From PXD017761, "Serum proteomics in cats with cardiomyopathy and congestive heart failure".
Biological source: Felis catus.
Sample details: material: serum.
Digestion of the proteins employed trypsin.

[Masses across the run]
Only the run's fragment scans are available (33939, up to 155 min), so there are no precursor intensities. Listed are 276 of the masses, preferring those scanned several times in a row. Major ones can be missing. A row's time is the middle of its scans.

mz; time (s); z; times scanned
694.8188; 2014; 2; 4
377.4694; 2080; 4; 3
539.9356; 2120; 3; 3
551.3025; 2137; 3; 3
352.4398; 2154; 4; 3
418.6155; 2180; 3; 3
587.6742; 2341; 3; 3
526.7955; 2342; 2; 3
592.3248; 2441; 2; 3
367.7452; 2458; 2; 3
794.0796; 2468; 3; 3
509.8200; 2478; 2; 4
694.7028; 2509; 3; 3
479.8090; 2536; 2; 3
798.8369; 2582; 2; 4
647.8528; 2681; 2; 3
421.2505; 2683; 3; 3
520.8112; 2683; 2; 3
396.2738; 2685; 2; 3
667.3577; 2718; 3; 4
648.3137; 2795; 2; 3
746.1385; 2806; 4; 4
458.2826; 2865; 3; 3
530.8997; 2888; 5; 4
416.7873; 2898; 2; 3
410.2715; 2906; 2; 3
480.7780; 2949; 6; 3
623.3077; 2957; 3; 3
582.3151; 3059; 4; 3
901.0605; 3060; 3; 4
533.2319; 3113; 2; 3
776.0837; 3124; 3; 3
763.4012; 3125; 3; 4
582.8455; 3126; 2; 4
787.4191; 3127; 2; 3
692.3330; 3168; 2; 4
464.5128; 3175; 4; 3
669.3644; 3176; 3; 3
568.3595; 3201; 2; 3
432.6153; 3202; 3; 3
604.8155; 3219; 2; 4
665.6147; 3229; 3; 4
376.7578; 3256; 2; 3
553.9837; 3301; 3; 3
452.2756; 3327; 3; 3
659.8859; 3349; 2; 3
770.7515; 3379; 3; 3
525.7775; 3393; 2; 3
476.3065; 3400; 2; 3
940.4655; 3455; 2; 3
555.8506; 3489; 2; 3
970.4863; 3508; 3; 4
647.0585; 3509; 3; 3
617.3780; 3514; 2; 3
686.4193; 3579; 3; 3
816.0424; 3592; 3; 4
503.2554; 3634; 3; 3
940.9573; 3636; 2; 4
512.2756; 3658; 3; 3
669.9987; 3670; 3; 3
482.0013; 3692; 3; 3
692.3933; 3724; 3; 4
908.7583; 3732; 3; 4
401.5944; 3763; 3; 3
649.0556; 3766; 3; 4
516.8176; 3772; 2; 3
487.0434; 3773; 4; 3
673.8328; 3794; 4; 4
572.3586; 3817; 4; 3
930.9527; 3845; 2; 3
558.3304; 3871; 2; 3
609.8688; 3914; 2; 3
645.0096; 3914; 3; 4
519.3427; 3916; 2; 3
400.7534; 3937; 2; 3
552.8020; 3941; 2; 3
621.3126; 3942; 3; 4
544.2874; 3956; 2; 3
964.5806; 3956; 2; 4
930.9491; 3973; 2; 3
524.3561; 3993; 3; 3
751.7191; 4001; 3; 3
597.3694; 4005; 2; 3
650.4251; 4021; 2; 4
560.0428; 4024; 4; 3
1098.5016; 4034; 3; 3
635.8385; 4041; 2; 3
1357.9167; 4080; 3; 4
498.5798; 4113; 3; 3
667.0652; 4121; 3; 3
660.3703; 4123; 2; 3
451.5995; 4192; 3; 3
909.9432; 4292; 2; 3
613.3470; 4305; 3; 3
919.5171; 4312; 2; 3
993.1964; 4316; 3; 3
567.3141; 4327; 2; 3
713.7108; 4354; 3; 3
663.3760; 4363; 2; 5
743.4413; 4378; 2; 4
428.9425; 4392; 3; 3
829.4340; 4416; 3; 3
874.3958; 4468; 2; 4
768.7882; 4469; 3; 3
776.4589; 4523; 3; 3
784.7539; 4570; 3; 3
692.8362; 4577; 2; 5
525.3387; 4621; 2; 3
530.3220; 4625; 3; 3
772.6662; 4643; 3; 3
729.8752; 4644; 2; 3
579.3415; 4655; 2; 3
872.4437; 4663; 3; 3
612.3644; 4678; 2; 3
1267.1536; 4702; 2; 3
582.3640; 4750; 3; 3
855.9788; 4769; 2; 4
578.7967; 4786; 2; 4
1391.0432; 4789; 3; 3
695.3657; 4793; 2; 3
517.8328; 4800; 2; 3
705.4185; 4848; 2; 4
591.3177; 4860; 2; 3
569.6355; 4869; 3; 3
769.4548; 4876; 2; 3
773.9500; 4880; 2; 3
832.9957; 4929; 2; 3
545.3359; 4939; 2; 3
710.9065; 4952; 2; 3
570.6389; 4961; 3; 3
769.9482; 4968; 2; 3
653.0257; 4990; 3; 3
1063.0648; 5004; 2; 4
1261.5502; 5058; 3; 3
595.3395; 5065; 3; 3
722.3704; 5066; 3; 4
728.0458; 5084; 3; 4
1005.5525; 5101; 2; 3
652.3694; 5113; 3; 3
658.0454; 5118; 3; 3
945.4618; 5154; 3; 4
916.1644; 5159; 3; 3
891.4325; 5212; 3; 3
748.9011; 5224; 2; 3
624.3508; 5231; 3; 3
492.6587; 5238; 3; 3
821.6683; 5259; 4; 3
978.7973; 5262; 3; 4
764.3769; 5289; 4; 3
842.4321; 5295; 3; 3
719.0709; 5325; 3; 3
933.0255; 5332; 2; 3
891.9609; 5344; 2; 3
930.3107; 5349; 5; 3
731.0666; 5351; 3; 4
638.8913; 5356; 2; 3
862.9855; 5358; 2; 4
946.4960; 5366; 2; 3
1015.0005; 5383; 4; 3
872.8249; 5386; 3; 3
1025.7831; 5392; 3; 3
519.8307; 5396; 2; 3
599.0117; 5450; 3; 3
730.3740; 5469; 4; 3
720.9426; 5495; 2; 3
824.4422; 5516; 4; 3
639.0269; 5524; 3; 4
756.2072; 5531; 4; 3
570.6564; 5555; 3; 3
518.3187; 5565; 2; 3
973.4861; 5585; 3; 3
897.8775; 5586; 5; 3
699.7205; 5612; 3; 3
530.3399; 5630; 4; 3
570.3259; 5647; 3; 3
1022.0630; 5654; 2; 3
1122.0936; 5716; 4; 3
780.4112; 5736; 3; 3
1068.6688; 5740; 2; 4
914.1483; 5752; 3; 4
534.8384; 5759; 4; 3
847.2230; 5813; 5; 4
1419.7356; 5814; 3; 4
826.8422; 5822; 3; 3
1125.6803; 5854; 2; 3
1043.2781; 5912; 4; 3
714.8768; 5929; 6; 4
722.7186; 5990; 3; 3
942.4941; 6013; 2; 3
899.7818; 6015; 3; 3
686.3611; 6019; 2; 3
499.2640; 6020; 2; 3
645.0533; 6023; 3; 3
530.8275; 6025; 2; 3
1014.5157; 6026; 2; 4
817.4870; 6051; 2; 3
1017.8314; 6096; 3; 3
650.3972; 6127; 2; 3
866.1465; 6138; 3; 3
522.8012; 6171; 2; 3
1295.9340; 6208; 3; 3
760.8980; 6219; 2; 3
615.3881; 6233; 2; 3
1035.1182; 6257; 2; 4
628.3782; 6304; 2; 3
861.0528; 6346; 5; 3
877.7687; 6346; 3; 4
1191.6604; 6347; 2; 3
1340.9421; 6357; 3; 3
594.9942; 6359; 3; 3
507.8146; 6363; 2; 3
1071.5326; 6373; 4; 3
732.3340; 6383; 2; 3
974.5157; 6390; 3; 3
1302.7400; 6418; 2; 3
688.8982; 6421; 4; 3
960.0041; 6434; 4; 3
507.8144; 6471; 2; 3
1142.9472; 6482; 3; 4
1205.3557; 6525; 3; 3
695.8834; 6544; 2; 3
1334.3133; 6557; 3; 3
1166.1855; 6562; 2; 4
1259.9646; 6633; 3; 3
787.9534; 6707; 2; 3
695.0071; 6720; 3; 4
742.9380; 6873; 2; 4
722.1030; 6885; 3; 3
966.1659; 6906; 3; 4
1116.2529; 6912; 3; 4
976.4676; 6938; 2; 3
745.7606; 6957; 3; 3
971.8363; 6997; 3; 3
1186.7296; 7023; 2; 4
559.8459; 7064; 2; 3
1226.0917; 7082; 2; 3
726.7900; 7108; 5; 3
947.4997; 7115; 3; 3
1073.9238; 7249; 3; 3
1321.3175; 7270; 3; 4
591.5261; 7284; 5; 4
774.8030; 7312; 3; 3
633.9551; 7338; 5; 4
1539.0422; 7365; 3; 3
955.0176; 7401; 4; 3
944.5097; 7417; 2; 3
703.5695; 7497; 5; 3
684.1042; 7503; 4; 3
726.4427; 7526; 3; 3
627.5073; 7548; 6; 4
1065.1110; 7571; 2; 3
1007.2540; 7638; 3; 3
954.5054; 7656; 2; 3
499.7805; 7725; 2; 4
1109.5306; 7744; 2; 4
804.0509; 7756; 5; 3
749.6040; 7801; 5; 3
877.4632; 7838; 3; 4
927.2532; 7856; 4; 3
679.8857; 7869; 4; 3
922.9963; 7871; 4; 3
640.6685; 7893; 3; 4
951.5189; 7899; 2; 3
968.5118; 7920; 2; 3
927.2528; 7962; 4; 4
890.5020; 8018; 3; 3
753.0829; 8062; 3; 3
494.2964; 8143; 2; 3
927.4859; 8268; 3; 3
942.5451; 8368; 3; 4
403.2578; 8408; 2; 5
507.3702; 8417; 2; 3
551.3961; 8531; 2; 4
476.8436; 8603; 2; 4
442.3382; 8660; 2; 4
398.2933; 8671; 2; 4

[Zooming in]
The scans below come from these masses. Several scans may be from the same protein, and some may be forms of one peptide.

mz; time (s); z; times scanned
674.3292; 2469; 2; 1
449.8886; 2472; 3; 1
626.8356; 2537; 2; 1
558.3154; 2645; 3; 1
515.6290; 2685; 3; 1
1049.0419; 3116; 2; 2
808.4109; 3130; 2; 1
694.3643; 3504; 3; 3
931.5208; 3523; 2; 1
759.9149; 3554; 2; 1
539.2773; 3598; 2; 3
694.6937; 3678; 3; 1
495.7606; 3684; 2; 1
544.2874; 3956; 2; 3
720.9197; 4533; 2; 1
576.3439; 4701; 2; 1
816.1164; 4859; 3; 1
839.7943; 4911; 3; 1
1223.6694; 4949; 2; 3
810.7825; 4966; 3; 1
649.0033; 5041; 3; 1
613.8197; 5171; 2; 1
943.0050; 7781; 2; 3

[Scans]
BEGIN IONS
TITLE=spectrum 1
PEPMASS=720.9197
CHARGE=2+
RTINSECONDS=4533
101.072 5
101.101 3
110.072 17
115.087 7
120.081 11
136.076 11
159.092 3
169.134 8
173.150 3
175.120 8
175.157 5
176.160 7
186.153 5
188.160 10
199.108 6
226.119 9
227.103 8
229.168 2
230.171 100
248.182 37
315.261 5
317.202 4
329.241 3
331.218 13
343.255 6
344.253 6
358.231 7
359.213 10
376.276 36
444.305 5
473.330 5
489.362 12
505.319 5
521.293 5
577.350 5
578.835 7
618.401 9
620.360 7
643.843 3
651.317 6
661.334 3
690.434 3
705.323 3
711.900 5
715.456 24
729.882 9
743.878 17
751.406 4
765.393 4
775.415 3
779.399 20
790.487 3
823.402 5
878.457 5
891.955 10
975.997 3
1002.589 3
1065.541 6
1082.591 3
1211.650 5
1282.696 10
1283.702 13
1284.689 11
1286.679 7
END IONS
Candidate peptides:
1) (tmt)-SGFVMLSNK(tmt) | fairly confident
Protein: Vitamin K-dependent protein S (PROS1, A0ABI7XN73)
Peak identities:
- F immonium, 120.081
- cleaved tag, 230.171
- b1, 317.202
- y1, 376.276
- b3, 521.293
- y3, 577.350
- b4, 620.360
- y4, 690.434
- b5, 751.406

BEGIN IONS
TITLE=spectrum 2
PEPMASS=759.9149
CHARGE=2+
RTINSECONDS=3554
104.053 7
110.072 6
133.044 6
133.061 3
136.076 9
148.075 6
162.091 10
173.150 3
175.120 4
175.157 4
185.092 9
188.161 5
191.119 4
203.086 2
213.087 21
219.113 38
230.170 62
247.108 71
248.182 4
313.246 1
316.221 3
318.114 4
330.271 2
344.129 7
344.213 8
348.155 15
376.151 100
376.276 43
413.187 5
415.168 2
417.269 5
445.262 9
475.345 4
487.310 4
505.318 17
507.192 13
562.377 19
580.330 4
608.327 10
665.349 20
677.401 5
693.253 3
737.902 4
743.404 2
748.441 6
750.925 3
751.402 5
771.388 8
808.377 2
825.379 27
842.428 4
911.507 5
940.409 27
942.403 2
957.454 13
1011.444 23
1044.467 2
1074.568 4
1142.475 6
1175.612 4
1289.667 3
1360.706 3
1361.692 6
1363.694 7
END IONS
Candidate peptides:
1) (tmt)-NTYYADSVK(tmt) | confident
Protein: IgH variable region (A0A291NGW7)
Peak identities:
- Y immonium, 136.076
- cleaved tag, 230.170
- a1, 316.221
- b1, 344.213
- y1, 376.276
- a2, 417.269
- b2, 445.262
- y2, 475.345
- y3, 562.377
- a3, 580.330
- b3, 608.327
- y4, 677.401
- y5, 748.441
- p-NH3^2, 751.402
- b4, 771.388
- b5, 842.428
- y6, 911.507
- b6, 957.454
- y7, 1074.568
- y8, 1175.612

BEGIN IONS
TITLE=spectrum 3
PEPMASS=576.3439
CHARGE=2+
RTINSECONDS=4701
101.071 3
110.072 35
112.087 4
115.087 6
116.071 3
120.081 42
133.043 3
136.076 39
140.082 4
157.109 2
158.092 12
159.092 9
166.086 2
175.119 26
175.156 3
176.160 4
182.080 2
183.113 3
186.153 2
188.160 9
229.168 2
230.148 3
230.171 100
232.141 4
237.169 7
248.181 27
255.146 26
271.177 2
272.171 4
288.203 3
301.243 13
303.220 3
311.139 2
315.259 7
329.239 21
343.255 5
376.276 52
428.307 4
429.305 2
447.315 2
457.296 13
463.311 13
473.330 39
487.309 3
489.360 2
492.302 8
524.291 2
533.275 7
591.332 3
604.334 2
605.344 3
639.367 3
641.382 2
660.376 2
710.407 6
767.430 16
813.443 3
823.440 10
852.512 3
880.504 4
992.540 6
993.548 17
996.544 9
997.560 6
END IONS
Candidate peptides:
1) (tmt)-VYFAGLPR | confident
Protein: Vitamin K-dependent protein S (PROS1, A0ABI7XN73)
Peak identities:
- R-NH3 immonium, 112.087
- F immonium, 120.081
- Y immonium, 136.076
- y1-H2O, 157.109
- y1-NH3, 158.092
- y1, 175.119
- cleaved tag, 230.171
- y2-NH3, 255.146
- y2, 272.171
- a1, 301.243
- b1, 329.239
- b2, 492.302
- b3, 639.367
- y6, 660.376
- b4, 710.407
- b5, 767.430
- y7, 823.440
- a6, 852.512
- b6, 880.504

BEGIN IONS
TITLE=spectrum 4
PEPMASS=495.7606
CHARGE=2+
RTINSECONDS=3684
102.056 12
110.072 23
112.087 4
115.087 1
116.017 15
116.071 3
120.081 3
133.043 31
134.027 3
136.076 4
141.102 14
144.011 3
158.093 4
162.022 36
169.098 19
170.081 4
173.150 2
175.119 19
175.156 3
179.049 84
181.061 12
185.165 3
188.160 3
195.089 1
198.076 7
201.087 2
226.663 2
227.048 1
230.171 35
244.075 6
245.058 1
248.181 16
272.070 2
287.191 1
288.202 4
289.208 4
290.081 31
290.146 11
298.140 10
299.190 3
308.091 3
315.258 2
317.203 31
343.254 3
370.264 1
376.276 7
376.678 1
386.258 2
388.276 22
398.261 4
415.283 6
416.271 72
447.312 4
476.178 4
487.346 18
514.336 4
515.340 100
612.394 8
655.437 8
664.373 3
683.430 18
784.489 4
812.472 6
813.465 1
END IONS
Candidate peptides:
1) (tmt)-SVVPAEC(cam) | confident
Protein: a variant or close relative of Ig-like domain-containing protein (A0ABI7XRN6)
Peak identities:
- E immonium, 102.056
- C(cam) immonium, 133.043
- int PA-CO, 141.102
- int PA, 169.098
- y1, 179.049
- int AE, 201.087
- cleaved tag, 230.171
- a1, 289.208
- y2-H2O, 290.081
- int PAE, 298.140
- y2, 308.091
- b1, 317.203
- a2, 388.276
- b2-H2O, 398.261
- b2, 416.271
- y4, 476.178
- a3, 487.346
- b3, 515.340
- b4, 612.394
- a5, 655.437
- b5, 683.430
- b6, 812.472

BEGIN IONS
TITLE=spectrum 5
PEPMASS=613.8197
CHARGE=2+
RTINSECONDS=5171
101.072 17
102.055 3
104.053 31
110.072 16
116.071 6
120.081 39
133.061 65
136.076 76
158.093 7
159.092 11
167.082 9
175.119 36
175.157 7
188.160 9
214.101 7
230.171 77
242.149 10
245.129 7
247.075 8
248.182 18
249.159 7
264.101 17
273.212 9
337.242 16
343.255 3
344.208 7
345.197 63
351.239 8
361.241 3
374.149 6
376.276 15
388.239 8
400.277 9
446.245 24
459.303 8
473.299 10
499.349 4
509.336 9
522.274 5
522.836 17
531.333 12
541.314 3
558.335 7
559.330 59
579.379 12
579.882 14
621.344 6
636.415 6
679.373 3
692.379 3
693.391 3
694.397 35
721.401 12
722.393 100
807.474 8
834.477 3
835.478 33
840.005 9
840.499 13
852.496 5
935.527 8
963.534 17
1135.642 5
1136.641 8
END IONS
Candidate peptides:
1) (tmt)-NTLYLEMN | confident
Protein: IgH variable region (A0A291NGW7)
Peak identities:
- E immonium, 102.055
- M immonium, 104.053
- y1, 133.061
- Y immonium, 136.076
- y2-NH3, 247.075
- y2, 264.101
- b1, 344.208
- b3-NH3, 541.314
- b3, 558.335
- b4, 721.401
- b5, 834.477
- a6, 935.527
- b6, 963.534

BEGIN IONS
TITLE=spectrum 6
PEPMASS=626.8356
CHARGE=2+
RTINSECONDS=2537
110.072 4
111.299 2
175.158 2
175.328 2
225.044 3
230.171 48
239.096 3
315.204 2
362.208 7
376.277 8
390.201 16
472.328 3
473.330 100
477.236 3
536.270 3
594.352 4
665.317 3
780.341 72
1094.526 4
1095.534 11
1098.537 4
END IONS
Candidate peptides:
1) (tmt)-C(cam)SSTDPK(tmt) | confident
Protein: Sushi domain-containing protein (LOC101085428, A0ABI7WAM4)
Peak identities:
- cleaved tag, 230.171
- a1, 362.208
- y1, 376.277
- b1, 390.201
- y2, 473.330
- b2, 477.236
- a3, 536.270
- b4, 665.317
- b5, 780.341

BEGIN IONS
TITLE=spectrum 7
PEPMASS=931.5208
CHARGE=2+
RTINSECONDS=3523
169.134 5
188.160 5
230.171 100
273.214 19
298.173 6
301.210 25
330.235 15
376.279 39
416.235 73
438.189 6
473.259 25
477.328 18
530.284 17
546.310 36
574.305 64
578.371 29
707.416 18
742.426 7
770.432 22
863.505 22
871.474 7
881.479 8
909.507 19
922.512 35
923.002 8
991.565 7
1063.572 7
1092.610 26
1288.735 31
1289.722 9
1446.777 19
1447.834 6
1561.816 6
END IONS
Candidate peptides:
1) (tmt)-ADGTPVTQGVETTK(tmt) | confident
Protein: a variant or close relative of Ig-like domain-containing protein (A0ABI7XRN6)
Peak identities:
- cleaved tag, 230.171
- a1, 273.214
- b1, 301.210
- y1, 376.279
- b2, 416.235
- b3, 473.259
- y2, 477.328
- a4, 546.310
- b4, 574.305
- y3, 578.371
- y4, 707.416
- a6, 742.426
- b6, 770.432
- y6, 863.505
- b7, 871.474
- p-H2O^2, 922.512
- p-NH3^2, 923.002
- y7, 991.565
- y8, 1092.610
- y10, 1288.735
- y13, 1561.816

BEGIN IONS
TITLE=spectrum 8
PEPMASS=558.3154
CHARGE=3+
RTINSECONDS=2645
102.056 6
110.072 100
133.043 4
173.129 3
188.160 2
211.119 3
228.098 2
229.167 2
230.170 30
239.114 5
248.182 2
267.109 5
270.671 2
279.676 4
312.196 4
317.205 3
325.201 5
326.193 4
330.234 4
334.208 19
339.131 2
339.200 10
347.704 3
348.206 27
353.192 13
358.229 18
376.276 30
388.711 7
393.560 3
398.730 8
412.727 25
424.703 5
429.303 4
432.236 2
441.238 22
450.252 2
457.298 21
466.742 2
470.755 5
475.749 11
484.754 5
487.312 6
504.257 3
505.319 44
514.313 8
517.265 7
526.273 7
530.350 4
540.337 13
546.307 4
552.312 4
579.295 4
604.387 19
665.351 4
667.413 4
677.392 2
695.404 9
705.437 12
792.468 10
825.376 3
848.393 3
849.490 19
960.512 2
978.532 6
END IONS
Candidate peptides:
1) (tmt)-QVTHEGSTVEK(tmt) | confident
Protein: Ig-like domain-containing protein (A0ABI7XRN6)
Peak identities:
- E immonium, 102.056
- H immonium, 110.072
- int TH-CO, 211.119
- cleaved tag, 230.170
- int TH, 239.114
- int HE, 267.109
- a1, 330.234
- b4-H2O^2, 339.200
- b4^2, 348.206
- b1, 358.229
- y1, 376.276
- b5^2, 412.727
- a2, 429.303
- b6-H2O^2, 432.236
- b6^2, 441.238
- b2, 457.298
- b7-H2O^2, 475.749
- b7^2, 484.754
- y2-H2O, 487.312
- y2, 505.319
- b8-H2O^2, 526.273
- a3, 530.350
- b3-H2O, 540.337
- p-H2O^3, 552.312
- y3, 604.387
- a4, 667.413
- b4-H2O, 677.392
- b4, 695.404
- y4, 705.437
- y5, 792.468
- y6, 849.490
- y7-H2O, 960.512
- y7, 978.532

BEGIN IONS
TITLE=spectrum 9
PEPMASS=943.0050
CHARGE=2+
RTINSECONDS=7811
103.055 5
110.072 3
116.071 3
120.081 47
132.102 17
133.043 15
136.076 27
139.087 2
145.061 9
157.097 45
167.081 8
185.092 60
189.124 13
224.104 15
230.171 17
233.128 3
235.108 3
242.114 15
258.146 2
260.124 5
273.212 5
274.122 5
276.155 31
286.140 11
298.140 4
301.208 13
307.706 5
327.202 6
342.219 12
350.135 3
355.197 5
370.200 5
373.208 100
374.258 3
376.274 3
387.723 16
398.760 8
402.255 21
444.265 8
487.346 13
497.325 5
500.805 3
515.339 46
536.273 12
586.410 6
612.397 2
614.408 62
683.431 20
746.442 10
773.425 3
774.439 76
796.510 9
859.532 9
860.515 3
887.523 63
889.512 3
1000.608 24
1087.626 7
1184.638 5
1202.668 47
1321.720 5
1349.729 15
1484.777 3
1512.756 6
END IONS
Candidate peptides:
1) (tmt)-ATLVC(cam)LISDFYPSGL | confident
Protein: Ig-like domain-containing protein (A0ABI7XRN6)
Peak identities:
- F immonium, 120.081
- y1, 132.102
- C(cam) immonium, 133.043
- Y immonium, 136.076
- int SG, 145.061
- int PS-CO, 157.097
- int PS-H2O, 167.081
- int PS, 185.092
- y2, 189.124
- int PSG-H2O, 224.104
- cleaved tag, 230.171
- int PSG, 242.114
- y3-H2O, 258.146
- a1, 273.212
- int C(cam)L, 274.122
- y3, 276.155
- b1, 301.208
- int SDF, 350.135
- y4-H2O, 355.197
- y4, 373.208
- a2, 374.258
- b2, 402.255
- a3, 487.346
- b3-H2O, 497.325
- b3, 515.339
- y5, 536.273
- a4, 586.410
- b4, 614.408
- a5, 746.442
- b5, 774.439
- a6, 859.532
- b6, 887.523
- b7, 1000.608
- b9, 1202.668
- b10, 1349.729

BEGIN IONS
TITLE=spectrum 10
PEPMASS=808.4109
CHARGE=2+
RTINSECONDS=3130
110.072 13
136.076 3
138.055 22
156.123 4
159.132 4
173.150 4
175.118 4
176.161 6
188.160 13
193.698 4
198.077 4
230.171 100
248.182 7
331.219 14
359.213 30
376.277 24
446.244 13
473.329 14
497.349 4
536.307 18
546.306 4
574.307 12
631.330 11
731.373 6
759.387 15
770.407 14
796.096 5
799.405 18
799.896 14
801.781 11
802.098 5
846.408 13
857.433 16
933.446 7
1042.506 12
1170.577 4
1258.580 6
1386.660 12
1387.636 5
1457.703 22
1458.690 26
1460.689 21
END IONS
Candidate peptides:
1) (tmt)-ESQGQSSFC(cam)K(tmt) | confident
Protein: Selenoprotein P N-terminal domain-containing protein (TYROBP, A0ABI7YQN8)
Peak identities:
- cleaved tag, 230.171
- a1, 331.219
- b1, 359.213
- y1, 376.277
- b2, 446.244
- y2, 536.307
- a3, 546.306
- b3, 574.307
- b4, 631.330
- b5, 759.387
- y4, 770.407
- p-H2O^2, 799.405
- p-NH3^2, 799.896
- b6, 846.408
- y5, 857.433
- b7, 933.446
- y7, 1042.506
- y8, 1170.577

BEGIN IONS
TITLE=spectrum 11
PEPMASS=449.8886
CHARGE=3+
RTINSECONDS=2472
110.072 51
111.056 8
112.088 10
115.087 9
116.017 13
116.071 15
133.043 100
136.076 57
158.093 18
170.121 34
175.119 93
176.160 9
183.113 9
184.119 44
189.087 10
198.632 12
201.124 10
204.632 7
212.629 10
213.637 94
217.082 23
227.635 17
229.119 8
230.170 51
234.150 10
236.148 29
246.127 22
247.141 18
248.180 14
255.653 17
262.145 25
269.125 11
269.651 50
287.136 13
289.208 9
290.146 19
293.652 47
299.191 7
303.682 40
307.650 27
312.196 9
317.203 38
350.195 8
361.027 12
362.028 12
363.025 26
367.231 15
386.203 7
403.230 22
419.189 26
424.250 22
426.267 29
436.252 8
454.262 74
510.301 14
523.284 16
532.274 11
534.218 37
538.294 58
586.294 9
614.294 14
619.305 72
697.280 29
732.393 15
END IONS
Candidate peptides:
1) (tmt)-HGNIYDEDR | confident
Protein: Sushi domain-containing protein (LOC101085428, A0ABI7WAM4)
Peak identities:
- H immonium, 110.072
- R-NH3 immonium, 112.088
- Y immonium, 136.076
- y1-NH3, 158.093
- y1, 175.119
- b1^2, 184.119
- b2^2, 212.629
- cleaved tag, 230.170
- b3^2, 269.651
- y2, 290.146
- b1, 367.231
- y3, 419.189
- b2, 424.250
- a3, 510.301
- y4, 534.218
- b3, 538.294
- y5, 697.280
Probable co-eluting peptide: (tmt)-SHC(cam)ISEVER (3+), giving y3 403.230, b2 454.262, y4 532.274, b3 614.294, y5 619.305, y6 732.393

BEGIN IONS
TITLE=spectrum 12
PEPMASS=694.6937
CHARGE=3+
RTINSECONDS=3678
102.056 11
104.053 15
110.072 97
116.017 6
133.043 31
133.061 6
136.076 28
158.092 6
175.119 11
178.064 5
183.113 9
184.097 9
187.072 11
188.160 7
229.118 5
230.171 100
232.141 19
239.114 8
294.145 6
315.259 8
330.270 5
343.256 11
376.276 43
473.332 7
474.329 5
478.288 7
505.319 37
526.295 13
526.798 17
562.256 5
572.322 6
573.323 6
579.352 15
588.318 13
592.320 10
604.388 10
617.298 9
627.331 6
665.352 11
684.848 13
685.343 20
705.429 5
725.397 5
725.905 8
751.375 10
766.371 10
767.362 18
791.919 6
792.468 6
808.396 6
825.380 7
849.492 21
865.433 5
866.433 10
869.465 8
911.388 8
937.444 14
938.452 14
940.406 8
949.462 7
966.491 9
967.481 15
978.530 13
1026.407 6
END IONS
Relative to scan 8, this peptide measures about 409.13 Da heavier. Recurring here: scan 8's y1, y2, y3, y4, y5, y6 and y7. Moved by the same mass, divided by the ion's charge: scan 8's b1 to 767.362 (b4 here), b2 to 866.433 (b5 here), b5^2 to 617.298 (b8^2 here).
Candidate peptides:
1) (tmt)-FTC(cam)Q(deam)VTHEGSTVEK(tmt) | confident
Protein: Ig-like domain-containing protein (A0ABI7XRN6)
Peak identities:
- E immonium, 102.056
- H immonium, 110.072
- C(cam) immonium, 133.043
- cleaved tag, 230.171
- y1, 376.276
- b2, 478.288
- y2, 505.319
- y3, 604.388
- b8^2, 617.298
- y4, 705.429
- b4, 767.362
- y5, 792.468
- y6, 849.492
- b5, 866.433
- b6-H2O, 949.462
- b6, 967.481
- y7, 978.530

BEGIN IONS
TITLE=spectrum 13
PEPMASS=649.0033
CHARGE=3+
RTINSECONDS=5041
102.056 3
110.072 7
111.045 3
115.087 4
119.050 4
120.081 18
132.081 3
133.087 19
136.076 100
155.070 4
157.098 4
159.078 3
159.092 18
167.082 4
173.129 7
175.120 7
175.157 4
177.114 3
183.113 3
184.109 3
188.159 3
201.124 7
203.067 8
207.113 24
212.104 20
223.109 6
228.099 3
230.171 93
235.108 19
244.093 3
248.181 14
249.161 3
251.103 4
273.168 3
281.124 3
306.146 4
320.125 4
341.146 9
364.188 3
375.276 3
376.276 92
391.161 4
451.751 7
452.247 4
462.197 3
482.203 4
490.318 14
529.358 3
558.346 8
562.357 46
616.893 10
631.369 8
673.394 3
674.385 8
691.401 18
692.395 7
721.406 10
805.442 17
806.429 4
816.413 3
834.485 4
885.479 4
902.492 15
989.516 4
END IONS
Candidate peptides:
1) YAASSYLSLSPNEWK(tmt) | confident
Protein: Ig-like domain-containing protein (A0ABI7XRN6)
Peak identities:
- E immonium, 102.056
- Y immonium, 136.076
- int AS, 159.078
- W immonium, 159.092
- int LS-CO, 173.129
- int LS-H2O, 183.113
- int PN-CO, 184.109
- int LS, 201.124
- a2, 207.113
- int PN, 212.104
- int SY-CO, 223.109
- cleaved tag, 230.171
- b2, 235.108
- int NE, 244.093
- int SY, 251.103
- y2-NH3^2, 273.168
- b3, 306.146
- int PNE, 341.146
- int SYL, 364.188
- y1, 376.276
- y5^2, 451.751
- b5-H2O, 462.197
- y2, 562.357
- y3-H2O, 673.394
- y3, 691.401
- y4, 805.442
- y5-NH3, 885.479
- y5, 902.492
- y6, 989.516

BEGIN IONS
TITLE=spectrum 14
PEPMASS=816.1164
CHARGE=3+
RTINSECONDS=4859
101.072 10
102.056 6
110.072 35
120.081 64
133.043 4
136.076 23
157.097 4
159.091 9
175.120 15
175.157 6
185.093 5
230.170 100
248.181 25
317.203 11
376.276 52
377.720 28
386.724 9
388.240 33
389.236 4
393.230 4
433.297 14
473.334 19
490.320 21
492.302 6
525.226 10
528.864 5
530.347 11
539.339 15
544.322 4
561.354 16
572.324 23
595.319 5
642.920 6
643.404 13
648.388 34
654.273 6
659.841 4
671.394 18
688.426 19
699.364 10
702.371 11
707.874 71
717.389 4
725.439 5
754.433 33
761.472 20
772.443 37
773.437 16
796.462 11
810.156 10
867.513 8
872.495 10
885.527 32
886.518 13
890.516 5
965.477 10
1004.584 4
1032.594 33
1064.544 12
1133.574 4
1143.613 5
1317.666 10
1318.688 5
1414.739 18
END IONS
Candidate peptides:
1) (tmt)-SAPSVTLFPPSNEELSANK(tmt) | confident
Protein: Ig-like domain-containing protein (A0ABI7XRN6)
Peak identities:
- E immonium, 102.056
- F immonium, 120.081
- int PS-CO, 157.097
- int PS, 185.093
- cleaved tag, 230.170
- b1, 317.203
- y1, 376.276
- b2, 388.240
- y2, 490.320
- y3, 561.354
- b4, 572.324
- y4, 648.388
- int PPSNEE, 654.273
- b5, 671.394
- y11-NH3^2, 699.364
- y11^2, 707.874
- b6-H2O, 754.433
- y5, 761.472
- b6, 772.443
- b7-H2O, 867.513
- b7, 885.527
- y6, 890.516
- b8, 1032.594
- y11, 1414.739

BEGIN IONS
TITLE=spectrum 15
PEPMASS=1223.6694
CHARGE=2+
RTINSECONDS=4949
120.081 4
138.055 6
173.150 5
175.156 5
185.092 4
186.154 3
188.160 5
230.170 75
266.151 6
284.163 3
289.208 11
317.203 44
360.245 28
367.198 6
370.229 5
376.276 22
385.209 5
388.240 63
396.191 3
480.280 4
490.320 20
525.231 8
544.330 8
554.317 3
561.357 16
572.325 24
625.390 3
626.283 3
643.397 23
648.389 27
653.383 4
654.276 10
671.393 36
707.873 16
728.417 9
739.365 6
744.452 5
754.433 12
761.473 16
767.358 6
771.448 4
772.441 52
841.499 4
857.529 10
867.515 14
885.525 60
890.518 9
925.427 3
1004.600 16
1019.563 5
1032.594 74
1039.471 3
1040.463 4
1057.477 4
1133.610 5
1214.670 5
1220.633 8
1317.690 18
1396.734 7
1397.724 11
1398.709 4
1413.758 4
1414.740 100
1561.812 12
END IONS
Same neutral mass as scan 14, in a different charge state. Shared peaks include that scan's y1, y2, y3, y4, y5, y6, y11 and y11^2.
Candidate peptides:
1) (tmt)-SAPSVTLFPPSNEELSANK(tmt) | confident
Protein: Ig-like domain-containing protein (A0ABI7XRN6)
Peak identities:
- F immonium, 120.081
- int PS, 185.092
- cleaved tag, 230.170
- int PSV-H2O, 266.151
- int PSV, 284.163
- a1, 289.208
- b1, 317.203
- a2, 360.245
- b2-H2O, 370.229
- y1, 376.276
- int PSVT, 385.209
- b2, 388.240
- int PPSN, 396.191
- y2, 490.320
- int PPSNE, 525.231
- y3-NH3, 544.330
- b4-H2O, 554.317
- y3, 561.357
- b4, 572.325
- a5, 643.397
- y4, 648.389
- b5-H2O, 653.383
- int PPSNEE, 654.276
- b5, 671.393
- y11^2, 707.873
- y5-NH3, 744.452
- b6-H2O, 754.433
- y5, 761.473
- b6, 772.441
- a7, 857.529
- b7-H2O, 867.515
- b7, 885.525
- y6, 890.518
- a8, 1004.600
- y7, 1019.563
- b8, 1032.594
- y8, 1133.610
- p-H2O^2, 1214.670
- y9, 1220.633
- y10, 1317.690
- y11-H2O, 1396.734
- y11-NH3, 1397.724
- y11, 1414.740
- y12, 1561.812

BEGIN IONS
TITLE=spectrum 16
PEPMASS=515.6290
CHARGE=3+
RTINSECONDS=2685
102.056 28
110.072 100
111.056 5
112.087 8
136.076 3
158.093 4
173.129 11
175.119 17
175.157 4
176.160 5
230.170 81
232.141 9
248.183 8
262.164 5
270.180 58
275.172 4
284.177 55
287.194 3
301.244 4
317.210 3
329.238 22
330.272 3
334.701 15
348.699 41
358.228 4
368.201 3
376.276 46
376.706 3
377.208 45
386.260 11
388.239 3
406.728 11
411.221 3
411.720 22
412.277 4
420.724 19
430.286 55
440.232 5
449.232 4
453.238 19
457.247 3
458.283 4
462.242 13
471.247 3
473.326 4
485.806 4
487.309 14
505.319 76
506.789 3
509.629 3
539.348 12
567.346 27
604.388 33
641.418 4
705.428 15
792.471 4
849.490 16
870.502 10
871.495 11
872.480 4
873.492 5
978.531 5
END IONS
Relative to scan 8, the neutral mass is about 128.06 Da lighter. Shared peaks include that scan's y1, y2, y3, y4, y5, y6 and y7. Shifted by that mass, divided by the ion's charge: scan 8's b2 to 329.238 (b1 here), b4 to 567.346 (b3 here), b4^2 to 284.177 (b3^2 here), b5^2 to 348.699 (b4^2 here), b6^2 to 377.208 (b5^2 here).
Candidate peptides:
1) (tmt)-VTHEGSTVEK(tmt) | confident
Protein: Ig-like domain-containing protein (A0ABI7XRN6)
Peak identities:
- E immonium, 102.056
- H immonium, 110.072
- cleaved tag, 230.170
- b3-H2O^2, 275.172
- b3^2, 284.177
- a1, 301.244
- b1, 329.238
- b4^2, 348.699
- b5-H2O^2, 368.201
- y1, 376.276
- b5^2, 377.208
- b6-H2O^2, 411.720
- b2-H2O, 412.277
- b6^2, 420.724
- b2, 430.286
- b7-H2O^2, 462.242
- b7^2, 471.247
- y2-H2O, 487.309
- y2, 505.319
- p-H2O^3, 509.629
- a3, 539.348
- b3, 567.346
- y3, 604.388
- y4, 705.428
- y5, 792.471
- y6, 849.490
- y7, 978.531

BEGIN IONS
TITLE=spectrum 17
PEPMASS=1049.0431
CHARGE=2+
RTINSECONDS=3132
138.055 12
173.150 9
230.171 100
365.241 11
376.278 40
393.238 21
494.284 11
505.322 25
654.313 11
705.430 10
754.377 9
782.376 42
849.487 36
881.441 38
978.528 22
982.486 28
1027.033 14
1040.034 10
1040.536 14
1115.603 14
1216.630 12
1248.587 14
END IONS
Relative to scan 8, this peptide measures about 424.15 Da heavier. Shared peaks include scan 8's y1, y2, y4, y6 and y7. Moved by the same mass: that scan's b1 to 782.376 (b4 here), b2 to 881.441 (b5 here), y5 to 1216.630 (y9 here).
Candidate peptides:
1) (tmt)-YTC(cam)QVTHEGSTVEK(tmt) | confident
Protein: a variant or close relative of Ig-like domain-containing protein (A0ABI7XRN6)
Peak identities:
- cleaved tag, 230.171
- a1, 365.241
- y1, 376.278
- b1, 393.238
- b2, 494.284
- y2, 505.322
- b3, 654.313
- y4, 705.430
- a4, 754.377
- b4, 782.376
- y6, 849.487
- b5, 881.441
- y7, 978.528
- b6, 982.486
- p-H2O^2, 1040.034
- p-NH3^2, 1040.536
- y8, 1115.603
- y9, 1216.630
- b8, 1248.587

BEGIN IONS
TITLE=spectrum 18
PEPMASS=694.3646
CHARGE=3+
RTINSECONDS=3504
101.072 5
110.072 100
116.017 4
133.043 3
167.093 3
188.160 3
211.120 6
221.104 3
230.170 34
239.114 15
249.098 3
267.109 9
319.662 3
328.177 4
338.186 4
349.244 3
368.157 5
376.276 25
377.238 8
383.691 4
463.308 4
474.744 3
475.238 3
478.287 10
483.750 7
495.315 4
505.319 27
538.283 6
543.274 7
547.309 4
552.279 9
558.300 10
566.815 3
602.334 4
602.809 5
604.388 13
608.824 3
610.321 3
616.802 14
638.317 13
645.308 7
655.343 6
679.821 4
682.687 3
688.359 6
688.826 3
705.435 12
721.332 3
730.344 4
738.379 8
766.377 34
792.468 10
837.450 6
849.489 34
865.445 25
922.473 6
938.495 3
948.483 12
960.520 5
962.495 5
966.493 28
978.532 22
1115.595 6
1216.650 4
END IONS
Relative to scan 12, this peptide measures about 0.99 Da lighter. The peaks in common include that scan's b2, y1, y2, y3, y4, y5, y6 and y7. Shifted by that mass, divided by the ion's charge: scan 12's b4 to 766.377, b5 to 865.445, b6 to 966.493, b8^2 to 616.802.
Candidate peptides:
1) (tmt)-FTC(cam)QVTHEGSTVEK(tmt) | confident
Protein: Ig-like domain-containing protein (A0ABI7XRN6)
Peak identities:
- Q immonium, 101.072
- H immonium, 110.072
- C(cam) immonium, 133.043
- int TH-CO, 211.120
- int TH-H2O, 221.104
- cleaved tag, 230.170
- int TH, 239.114
- int HE-H2O, 249.098
- int HE, 267.109
- a1, 349.244
- int THE, 368.157
- y1, 376.276
- b1, 377.238
- b2, 478.287
- y2, 505.319
- b7-H2O^2, 543.274
- b7^2, 552.279
- y8^2, 558.300
- y3, 604.388
- y9^2, 608.824
- a3, 610.321
- b8^2, 616.802
- b3, 638.317
- b9^2, 645.308
- b10-H2O^2, 679.821
- p-H2O^3, 688.359
- b10^2, 688.826
- y4, 705.435
- b11-H2O^2, 730.344
- a4, 738.379
- b4, 766.377
- y5, 792.468
- a5, 837.450
- y6, 849.489
- b5, 865.445
- a6, 938.495
- b6-H2O, 948.483
- y7-H2O, 960.520
- b6, 966.493
- y7, 978.532
- y8, 1115.595
- y9, 1216.650

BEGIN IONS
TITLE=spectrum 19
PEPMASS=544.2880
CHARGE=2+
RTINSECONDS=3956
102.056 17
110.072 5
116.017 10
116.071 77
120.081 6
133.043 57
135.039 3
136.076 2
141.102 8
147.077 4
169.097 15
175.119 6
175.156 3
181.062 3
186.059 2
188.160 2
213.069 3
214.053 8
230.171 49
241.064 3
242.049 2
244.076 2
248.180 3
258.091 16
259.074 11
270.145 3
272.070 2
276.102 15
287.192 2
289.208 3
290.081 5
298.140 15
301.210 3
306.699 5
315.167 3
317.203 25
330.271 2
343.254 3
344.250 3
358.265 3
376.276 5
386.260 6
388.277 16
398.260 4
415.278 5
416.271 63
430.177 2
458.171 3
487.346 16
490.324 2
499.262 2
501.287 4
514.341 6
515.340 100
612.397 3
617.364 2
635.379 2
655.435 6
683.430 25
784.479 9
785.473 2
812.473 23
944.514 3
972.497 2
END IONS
Compared with scan 4, this peptide measures about 97.05 Da heavier. Recurring here: scan 4's b1, b2, b3, b4, b5 and b6. Shifted by that mass: scan 4's y1 to 276.102 (y2 here).
Candidate peptides:
1) (tmt)-SVVPAEC(cam)P | confident
Protein: a variant or close relative of Ig-like domain-containing protein (A0ABI7XRN6)
Peak identities:
- E immonium, 102.056
- y1, 116.071
- C(cam) immonium, 133.043
- int PA-CO, 141.102
- int PA, 169.097
- cleaved tag, 230.171
- y2-H2O, 258.091
- int EC(cam)-H2O, 272.070
- y2, 276.102
- a1, 289.208
- int EC(cam), 290.081
- int PAE, 298.140
- b1, 317.203
- a2, 388.277
- b2-H2O, 398.260
- b2, 416.271
- y4-H2O, 458.171
- a3, 487.346
- b3, 515.340
- b4, 612.397
- a5, 655.435
- b5, 683.430
- a6, 784.479
- b6, 812.473
- a7, 944.514
- b7, 972.497

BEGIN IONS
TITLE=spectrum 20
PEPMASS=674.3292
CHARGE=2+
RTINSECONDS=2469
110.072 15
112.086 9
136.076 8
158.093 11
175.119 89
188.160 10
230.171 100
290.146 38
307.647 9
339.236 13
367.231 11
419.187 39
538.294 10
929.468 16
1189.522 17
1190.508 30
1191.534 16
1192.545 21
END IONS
Same neutral mass as scan 11, at another charge and at about the same time. Shared peaks include scan 11's b1, b3, y1, y2 and y3.
Candidate peptides:
1) (tmt)-HGNIYDEDR | confident
Protein: Sushi domain-containing protein (LOC101085428, A0ABI7WAM4)
Peak identities:
- H immonium, 110.072
- R-NH3 immonium, 112.086
- Y immonium, 136.076
- y1-NH3, 158.093
- y1, 175.119
- cleaved tag, 230.171
- y2, 290.146
- a1, 339.236
- b1, 367.231
- y3, 419.187
- b3, 538.294
- b6, 929.468

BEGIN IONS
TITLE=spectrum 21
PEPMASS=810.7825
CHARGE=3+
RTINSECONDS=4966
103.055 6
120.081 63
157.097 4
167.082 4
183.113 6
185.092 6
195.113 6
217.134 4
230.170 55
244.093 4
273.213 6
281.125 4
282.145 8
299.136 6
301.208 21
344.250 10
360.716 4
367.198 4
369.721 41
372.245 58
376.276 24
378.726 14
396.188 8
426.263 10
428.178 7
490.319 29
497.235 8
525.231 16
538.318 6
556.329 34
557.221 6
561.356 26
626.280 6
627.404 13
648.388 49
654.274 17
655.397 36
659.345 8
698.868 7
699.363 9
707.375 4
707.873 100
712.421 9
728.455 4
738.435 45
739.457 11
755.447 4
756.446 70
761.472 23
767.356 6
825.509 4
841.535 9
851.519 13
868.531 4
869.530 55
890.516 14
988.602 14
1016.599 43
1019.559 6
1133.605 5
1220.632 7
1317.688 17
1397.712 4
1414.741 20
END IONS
Candidate peptides:
1) (tmt)-AAPSVTLFPPSNEELSANK(tmt) | confident
Protein: a variant or close relative of Ig-like domain-containing protein (A0ABI7XRN6)
Peak identities:
- F immonium, 120.081
- int PS-CO, 157.097
- int PS-H2O, 167.082
- int PS, 185.092
- int PP, 195.113
- cleaved tag, 230.170
- int NE, 244.093
- a1, 273.213
- int PSN-H2O, 281.125
- int PPS, 282.145
- int PSN, 299.136
- b1, 301.208
- a2, 344.250
- b2, 372.245
- y1, 376.276
- int PPSN, 396.188
- int PSNE, 428.178
- y2, 490.319
- int PPSNE, 525.231
- b4-H2O, 538.318
- b4, 556.329
- int PSNEE, 557.221
- y3, 561.356
- a5, 627.404
- y4, 648.388
- int PPSNEE, 654.274
- b5, 655.397
- y10^2, 659.345
- y11-H2O^2, 698.868
- y11-NH3^2, 699.363
- y11^2, 707.873
- a6, 728.455
- b6-H2O, 738.435
- b6, 756.446
- y5, 761.472
- a7, 841.535
- b7-H2O, 851.519
- b7, 869.530
- y6, 890.516
- a8, 988.602
- b8, 1016.599
- y7, 1019.559
- y8, 1133.605
- y9, 1220.632
- y10, 1317.688
- y11-NH3, 1397.712
- y11, 1414.741

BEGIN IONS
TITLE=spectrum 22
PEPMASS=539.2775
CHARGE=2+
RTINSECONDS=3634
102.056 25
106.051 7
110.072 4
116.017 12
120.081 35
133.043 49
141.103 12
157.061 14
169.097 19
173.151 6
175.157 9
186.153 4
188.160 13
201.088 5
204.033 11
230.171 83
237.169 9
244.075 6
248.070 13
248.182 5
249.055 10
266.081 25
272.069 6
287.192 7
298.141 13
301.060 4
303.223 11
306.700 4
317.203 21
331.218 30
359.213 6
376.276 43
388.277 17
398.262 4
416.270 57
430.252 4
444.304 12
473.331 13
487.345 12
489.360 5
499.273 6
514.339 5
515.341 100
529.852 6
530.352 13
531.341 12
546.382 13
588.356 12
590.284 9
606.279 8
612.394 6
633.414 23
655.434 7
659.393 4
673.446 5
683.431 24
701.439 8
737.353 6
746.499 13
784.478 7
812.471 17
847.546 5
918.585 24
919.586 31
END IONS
Compared with scan 4, this peptide measures about 87.03 Da heavier. Recurring here: that scan's b1, b2, b3, b4, b5 and b6. Shifted by that mass: that scan's y1 to 266.081 (y2 here).
Candidate peptides:
1) (tmt)-SVVPAEC(cam)S | confident
Protein: a variant or close relative of Ig-like domain-containing protein (A0ABI7XRN6)
Peak identities:
- E immonium, 102.056
- y1, 106.051
- C(cam) immonium, 133.043
- cleaved tag, 230.171
- y2-H2O, 248.070
- y2, 266.081
- int PAE, 298.141
- b1, 317.203
- a2, 388.277
- b2-H2O, 398.262
- b2, 416.270
- a3, 487.345
- b3, 515.341
- b4, 612.394
- a5, 655.434
- b5, 683.431
- a6, 784.478
- b6, 812.471

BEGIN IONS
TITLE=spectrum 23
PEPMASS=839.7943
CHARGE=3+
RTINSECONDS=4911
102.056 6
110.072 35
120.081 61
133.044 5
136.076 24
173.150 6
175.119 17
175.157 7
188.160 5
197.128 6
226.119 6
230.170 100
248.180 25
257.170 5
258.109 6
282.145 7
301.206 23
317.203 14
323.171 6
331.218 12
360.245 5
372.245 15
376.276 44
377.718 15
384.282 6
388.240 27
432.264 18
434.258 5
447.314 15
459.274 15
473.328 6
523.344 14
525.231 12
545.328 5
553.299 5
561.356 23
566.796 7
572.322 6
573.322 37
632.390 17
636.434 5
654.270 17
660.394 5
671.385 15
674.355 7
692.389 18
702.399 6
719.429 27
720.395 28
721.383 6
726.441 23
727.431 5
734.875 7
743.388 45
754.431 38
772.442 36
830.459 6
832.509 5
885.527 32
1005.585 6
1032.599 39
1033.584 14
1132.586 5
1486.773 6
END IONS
Relative to scan 14, this peptide measures about 71.03 Da heavier. Shared peaks include scan 14's b1, b2, b4, b5, b6, b7 and b8. Moved by the same mass: scan 14's y1 to 447.314 (y2 here), y2 to 561.356 (y3 here), y3 to 632.390 (y4 here), y4 to 719.429 (y5 here), y5 to 832.509 (y6 here).
Candidate peptides:
1) (tmt)-SAPSVTLFPPSNEELSANK(tmt)A | confident
Protein: Ig-like domain-containing protein (A0ABI7XRN6)
Peak identities:
- E immonium, 102.056
- F immonium, 120.081
- cleaved tag, 230.170
- int PPS, 282.145
- b1, 317.203
- a2, 360.245
- b2, 388.240
- y2, 447.314
- int PPSNE, 525.231
- y3, 561.356
- b4, 572.322
- y4, 632.390
- int PPSNEE, 654.270
- b5, 671.385
- y5-NH3, 702.399
- y5, 719.429
- y12-NH3^2, 734.875
- y12^2, 743.388
- b6-H2O, 754.431
- b6, 772.442
- y6, 832.509
- b7, 885.527
- b8, 1032.599

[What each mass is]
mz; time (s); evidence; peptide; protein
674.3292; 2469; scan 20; (tmt)-HGNIYDEDR; Sushi domain-containing protein (A0ABI7WAM4)
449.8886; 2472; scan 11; (tmt)-HGNIYDEDR; Sushi domain-containing protein (A0ABI7WAM4)
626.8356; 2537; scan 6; (tmt)-C(cam)SSTDPK(tmt); Sushi domain-containing protein (A0ABI7WAM4)
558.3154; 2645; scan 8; (tmt)-QVTHEGSTVEK(tmt); Ig-like domain-containing protein (A0ABI7XRN6)
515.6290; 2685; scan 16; (tmt)-VTHEGSTVEK(tmt); Ig-like domain-containing protein (A0ABI7XRN6)
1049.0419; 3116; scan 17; (tmt)-YTC(cam)QVTHEGSTVEK(tmt); a variant or close relative of Ig-like domain-containing protein (A0ABI7XRN6)
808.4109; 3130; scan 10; (tmt)-ESQGQSSFC(cam)K(tmt); TYROBP
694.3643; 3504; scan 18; (tmt)-FTC(cam)QVTHEGSTVEK(tmt); Ig-like domain-containing protein (A0ABI7XRN6)
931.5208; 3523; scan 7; (tmt)-ADGTPVTQGVETTK(tmt); a variant or close relative of Ig-like domain-containing protein (A0ABI7XRN6)
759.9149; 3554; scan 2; (tmt)-NTYYADSVK(tmt); IgH variable region (A0A291NGW7)
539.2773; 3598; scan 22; (tmt)-SVVPAEC(cam)S; a variant or close relative of Ig-like domain-containing protein (A0ABI7XRN6)
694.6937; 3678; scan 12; (tmt)-FTC(cam)Q(deam)VTHEGSTVEK(tmt); Ig-like domain-containing protein (A0ABI7XRN6)
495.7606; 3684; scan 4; (tmt)-SVVPAEC(cam); a variant or close relative of Ig-like domain-containing protein (A0ABI7XRN6)
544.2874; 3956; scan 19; (tmt)-SVVPAEC(cam)P; a variant or close relative of Ig-like domain-containing protein (A0ABI7XRN6)
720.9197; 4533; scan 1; (tmt)-SGFVMLSNK(tmt); PROS1
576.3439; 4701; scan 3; (tmt)-VYFAGLPR; PROS1
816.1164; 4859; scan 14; (tmt)-SAPSVTLFPPSNEELSANK(tmt); Ig-like domain-containing protein (A0ABI7XRN6)
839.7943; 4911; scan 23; (tmt)-SAPSVTLFPPSNEELSANK(tmt)A; Ig-like domain-containing protein (A0ABI7XRN6)
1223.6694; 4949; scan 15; (tmt)-SAPSVTLFPPSNEELSANK(tmt); Ig-like domain-containing protein (A0ABI7XRN6)
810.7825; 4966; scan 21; (tmt)-AAPSVTLFPPSNEELSANK(tmt); a variant or close relative of Ig-like domain-containing protein (A0ABI7XRN6)
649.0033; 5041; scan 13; YAASSYLSLSPNEWK(tmt); Ig-like domain-containing protein (A0ABI7XRN6)
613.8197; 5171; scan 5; (tmt)-NTLYLEMN; IgH variable region (A0A291NGW7)
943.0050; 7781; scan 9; (tmt)-ATLVC(cam)LISDFYPSGL; Ig-like domain-containing protein (A0ABI7XRN6)

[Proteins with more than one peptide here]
- Scans 1 and 3: 2 peptides of Vitamin K-dependent protein S (PROS1, A0ABI7XN73). These scans cover residues 230-238 and 467-474 of its 717 residues.
- Scans 2 and 5: 2 peptides of IgH variable region (A0A291NGW7). These scans cover residues 76-84 and 96-103 of its 167 residues.
- Scans 4, 7, 8, 9, 12, 13, 14, 15, 16, 17, 18, 19, 21, 22 and 23: 13 peptides of Ig-like domain-containing protein (A0ABI7XRN6) or of its close relatives.
- Scans 6, 11 and 20: 2 peptides of Sushi domain-containing protein (LOC101085428, A0ABI7WAM4). These scans cover residues 97-105 and 207-213 of its 340 residues.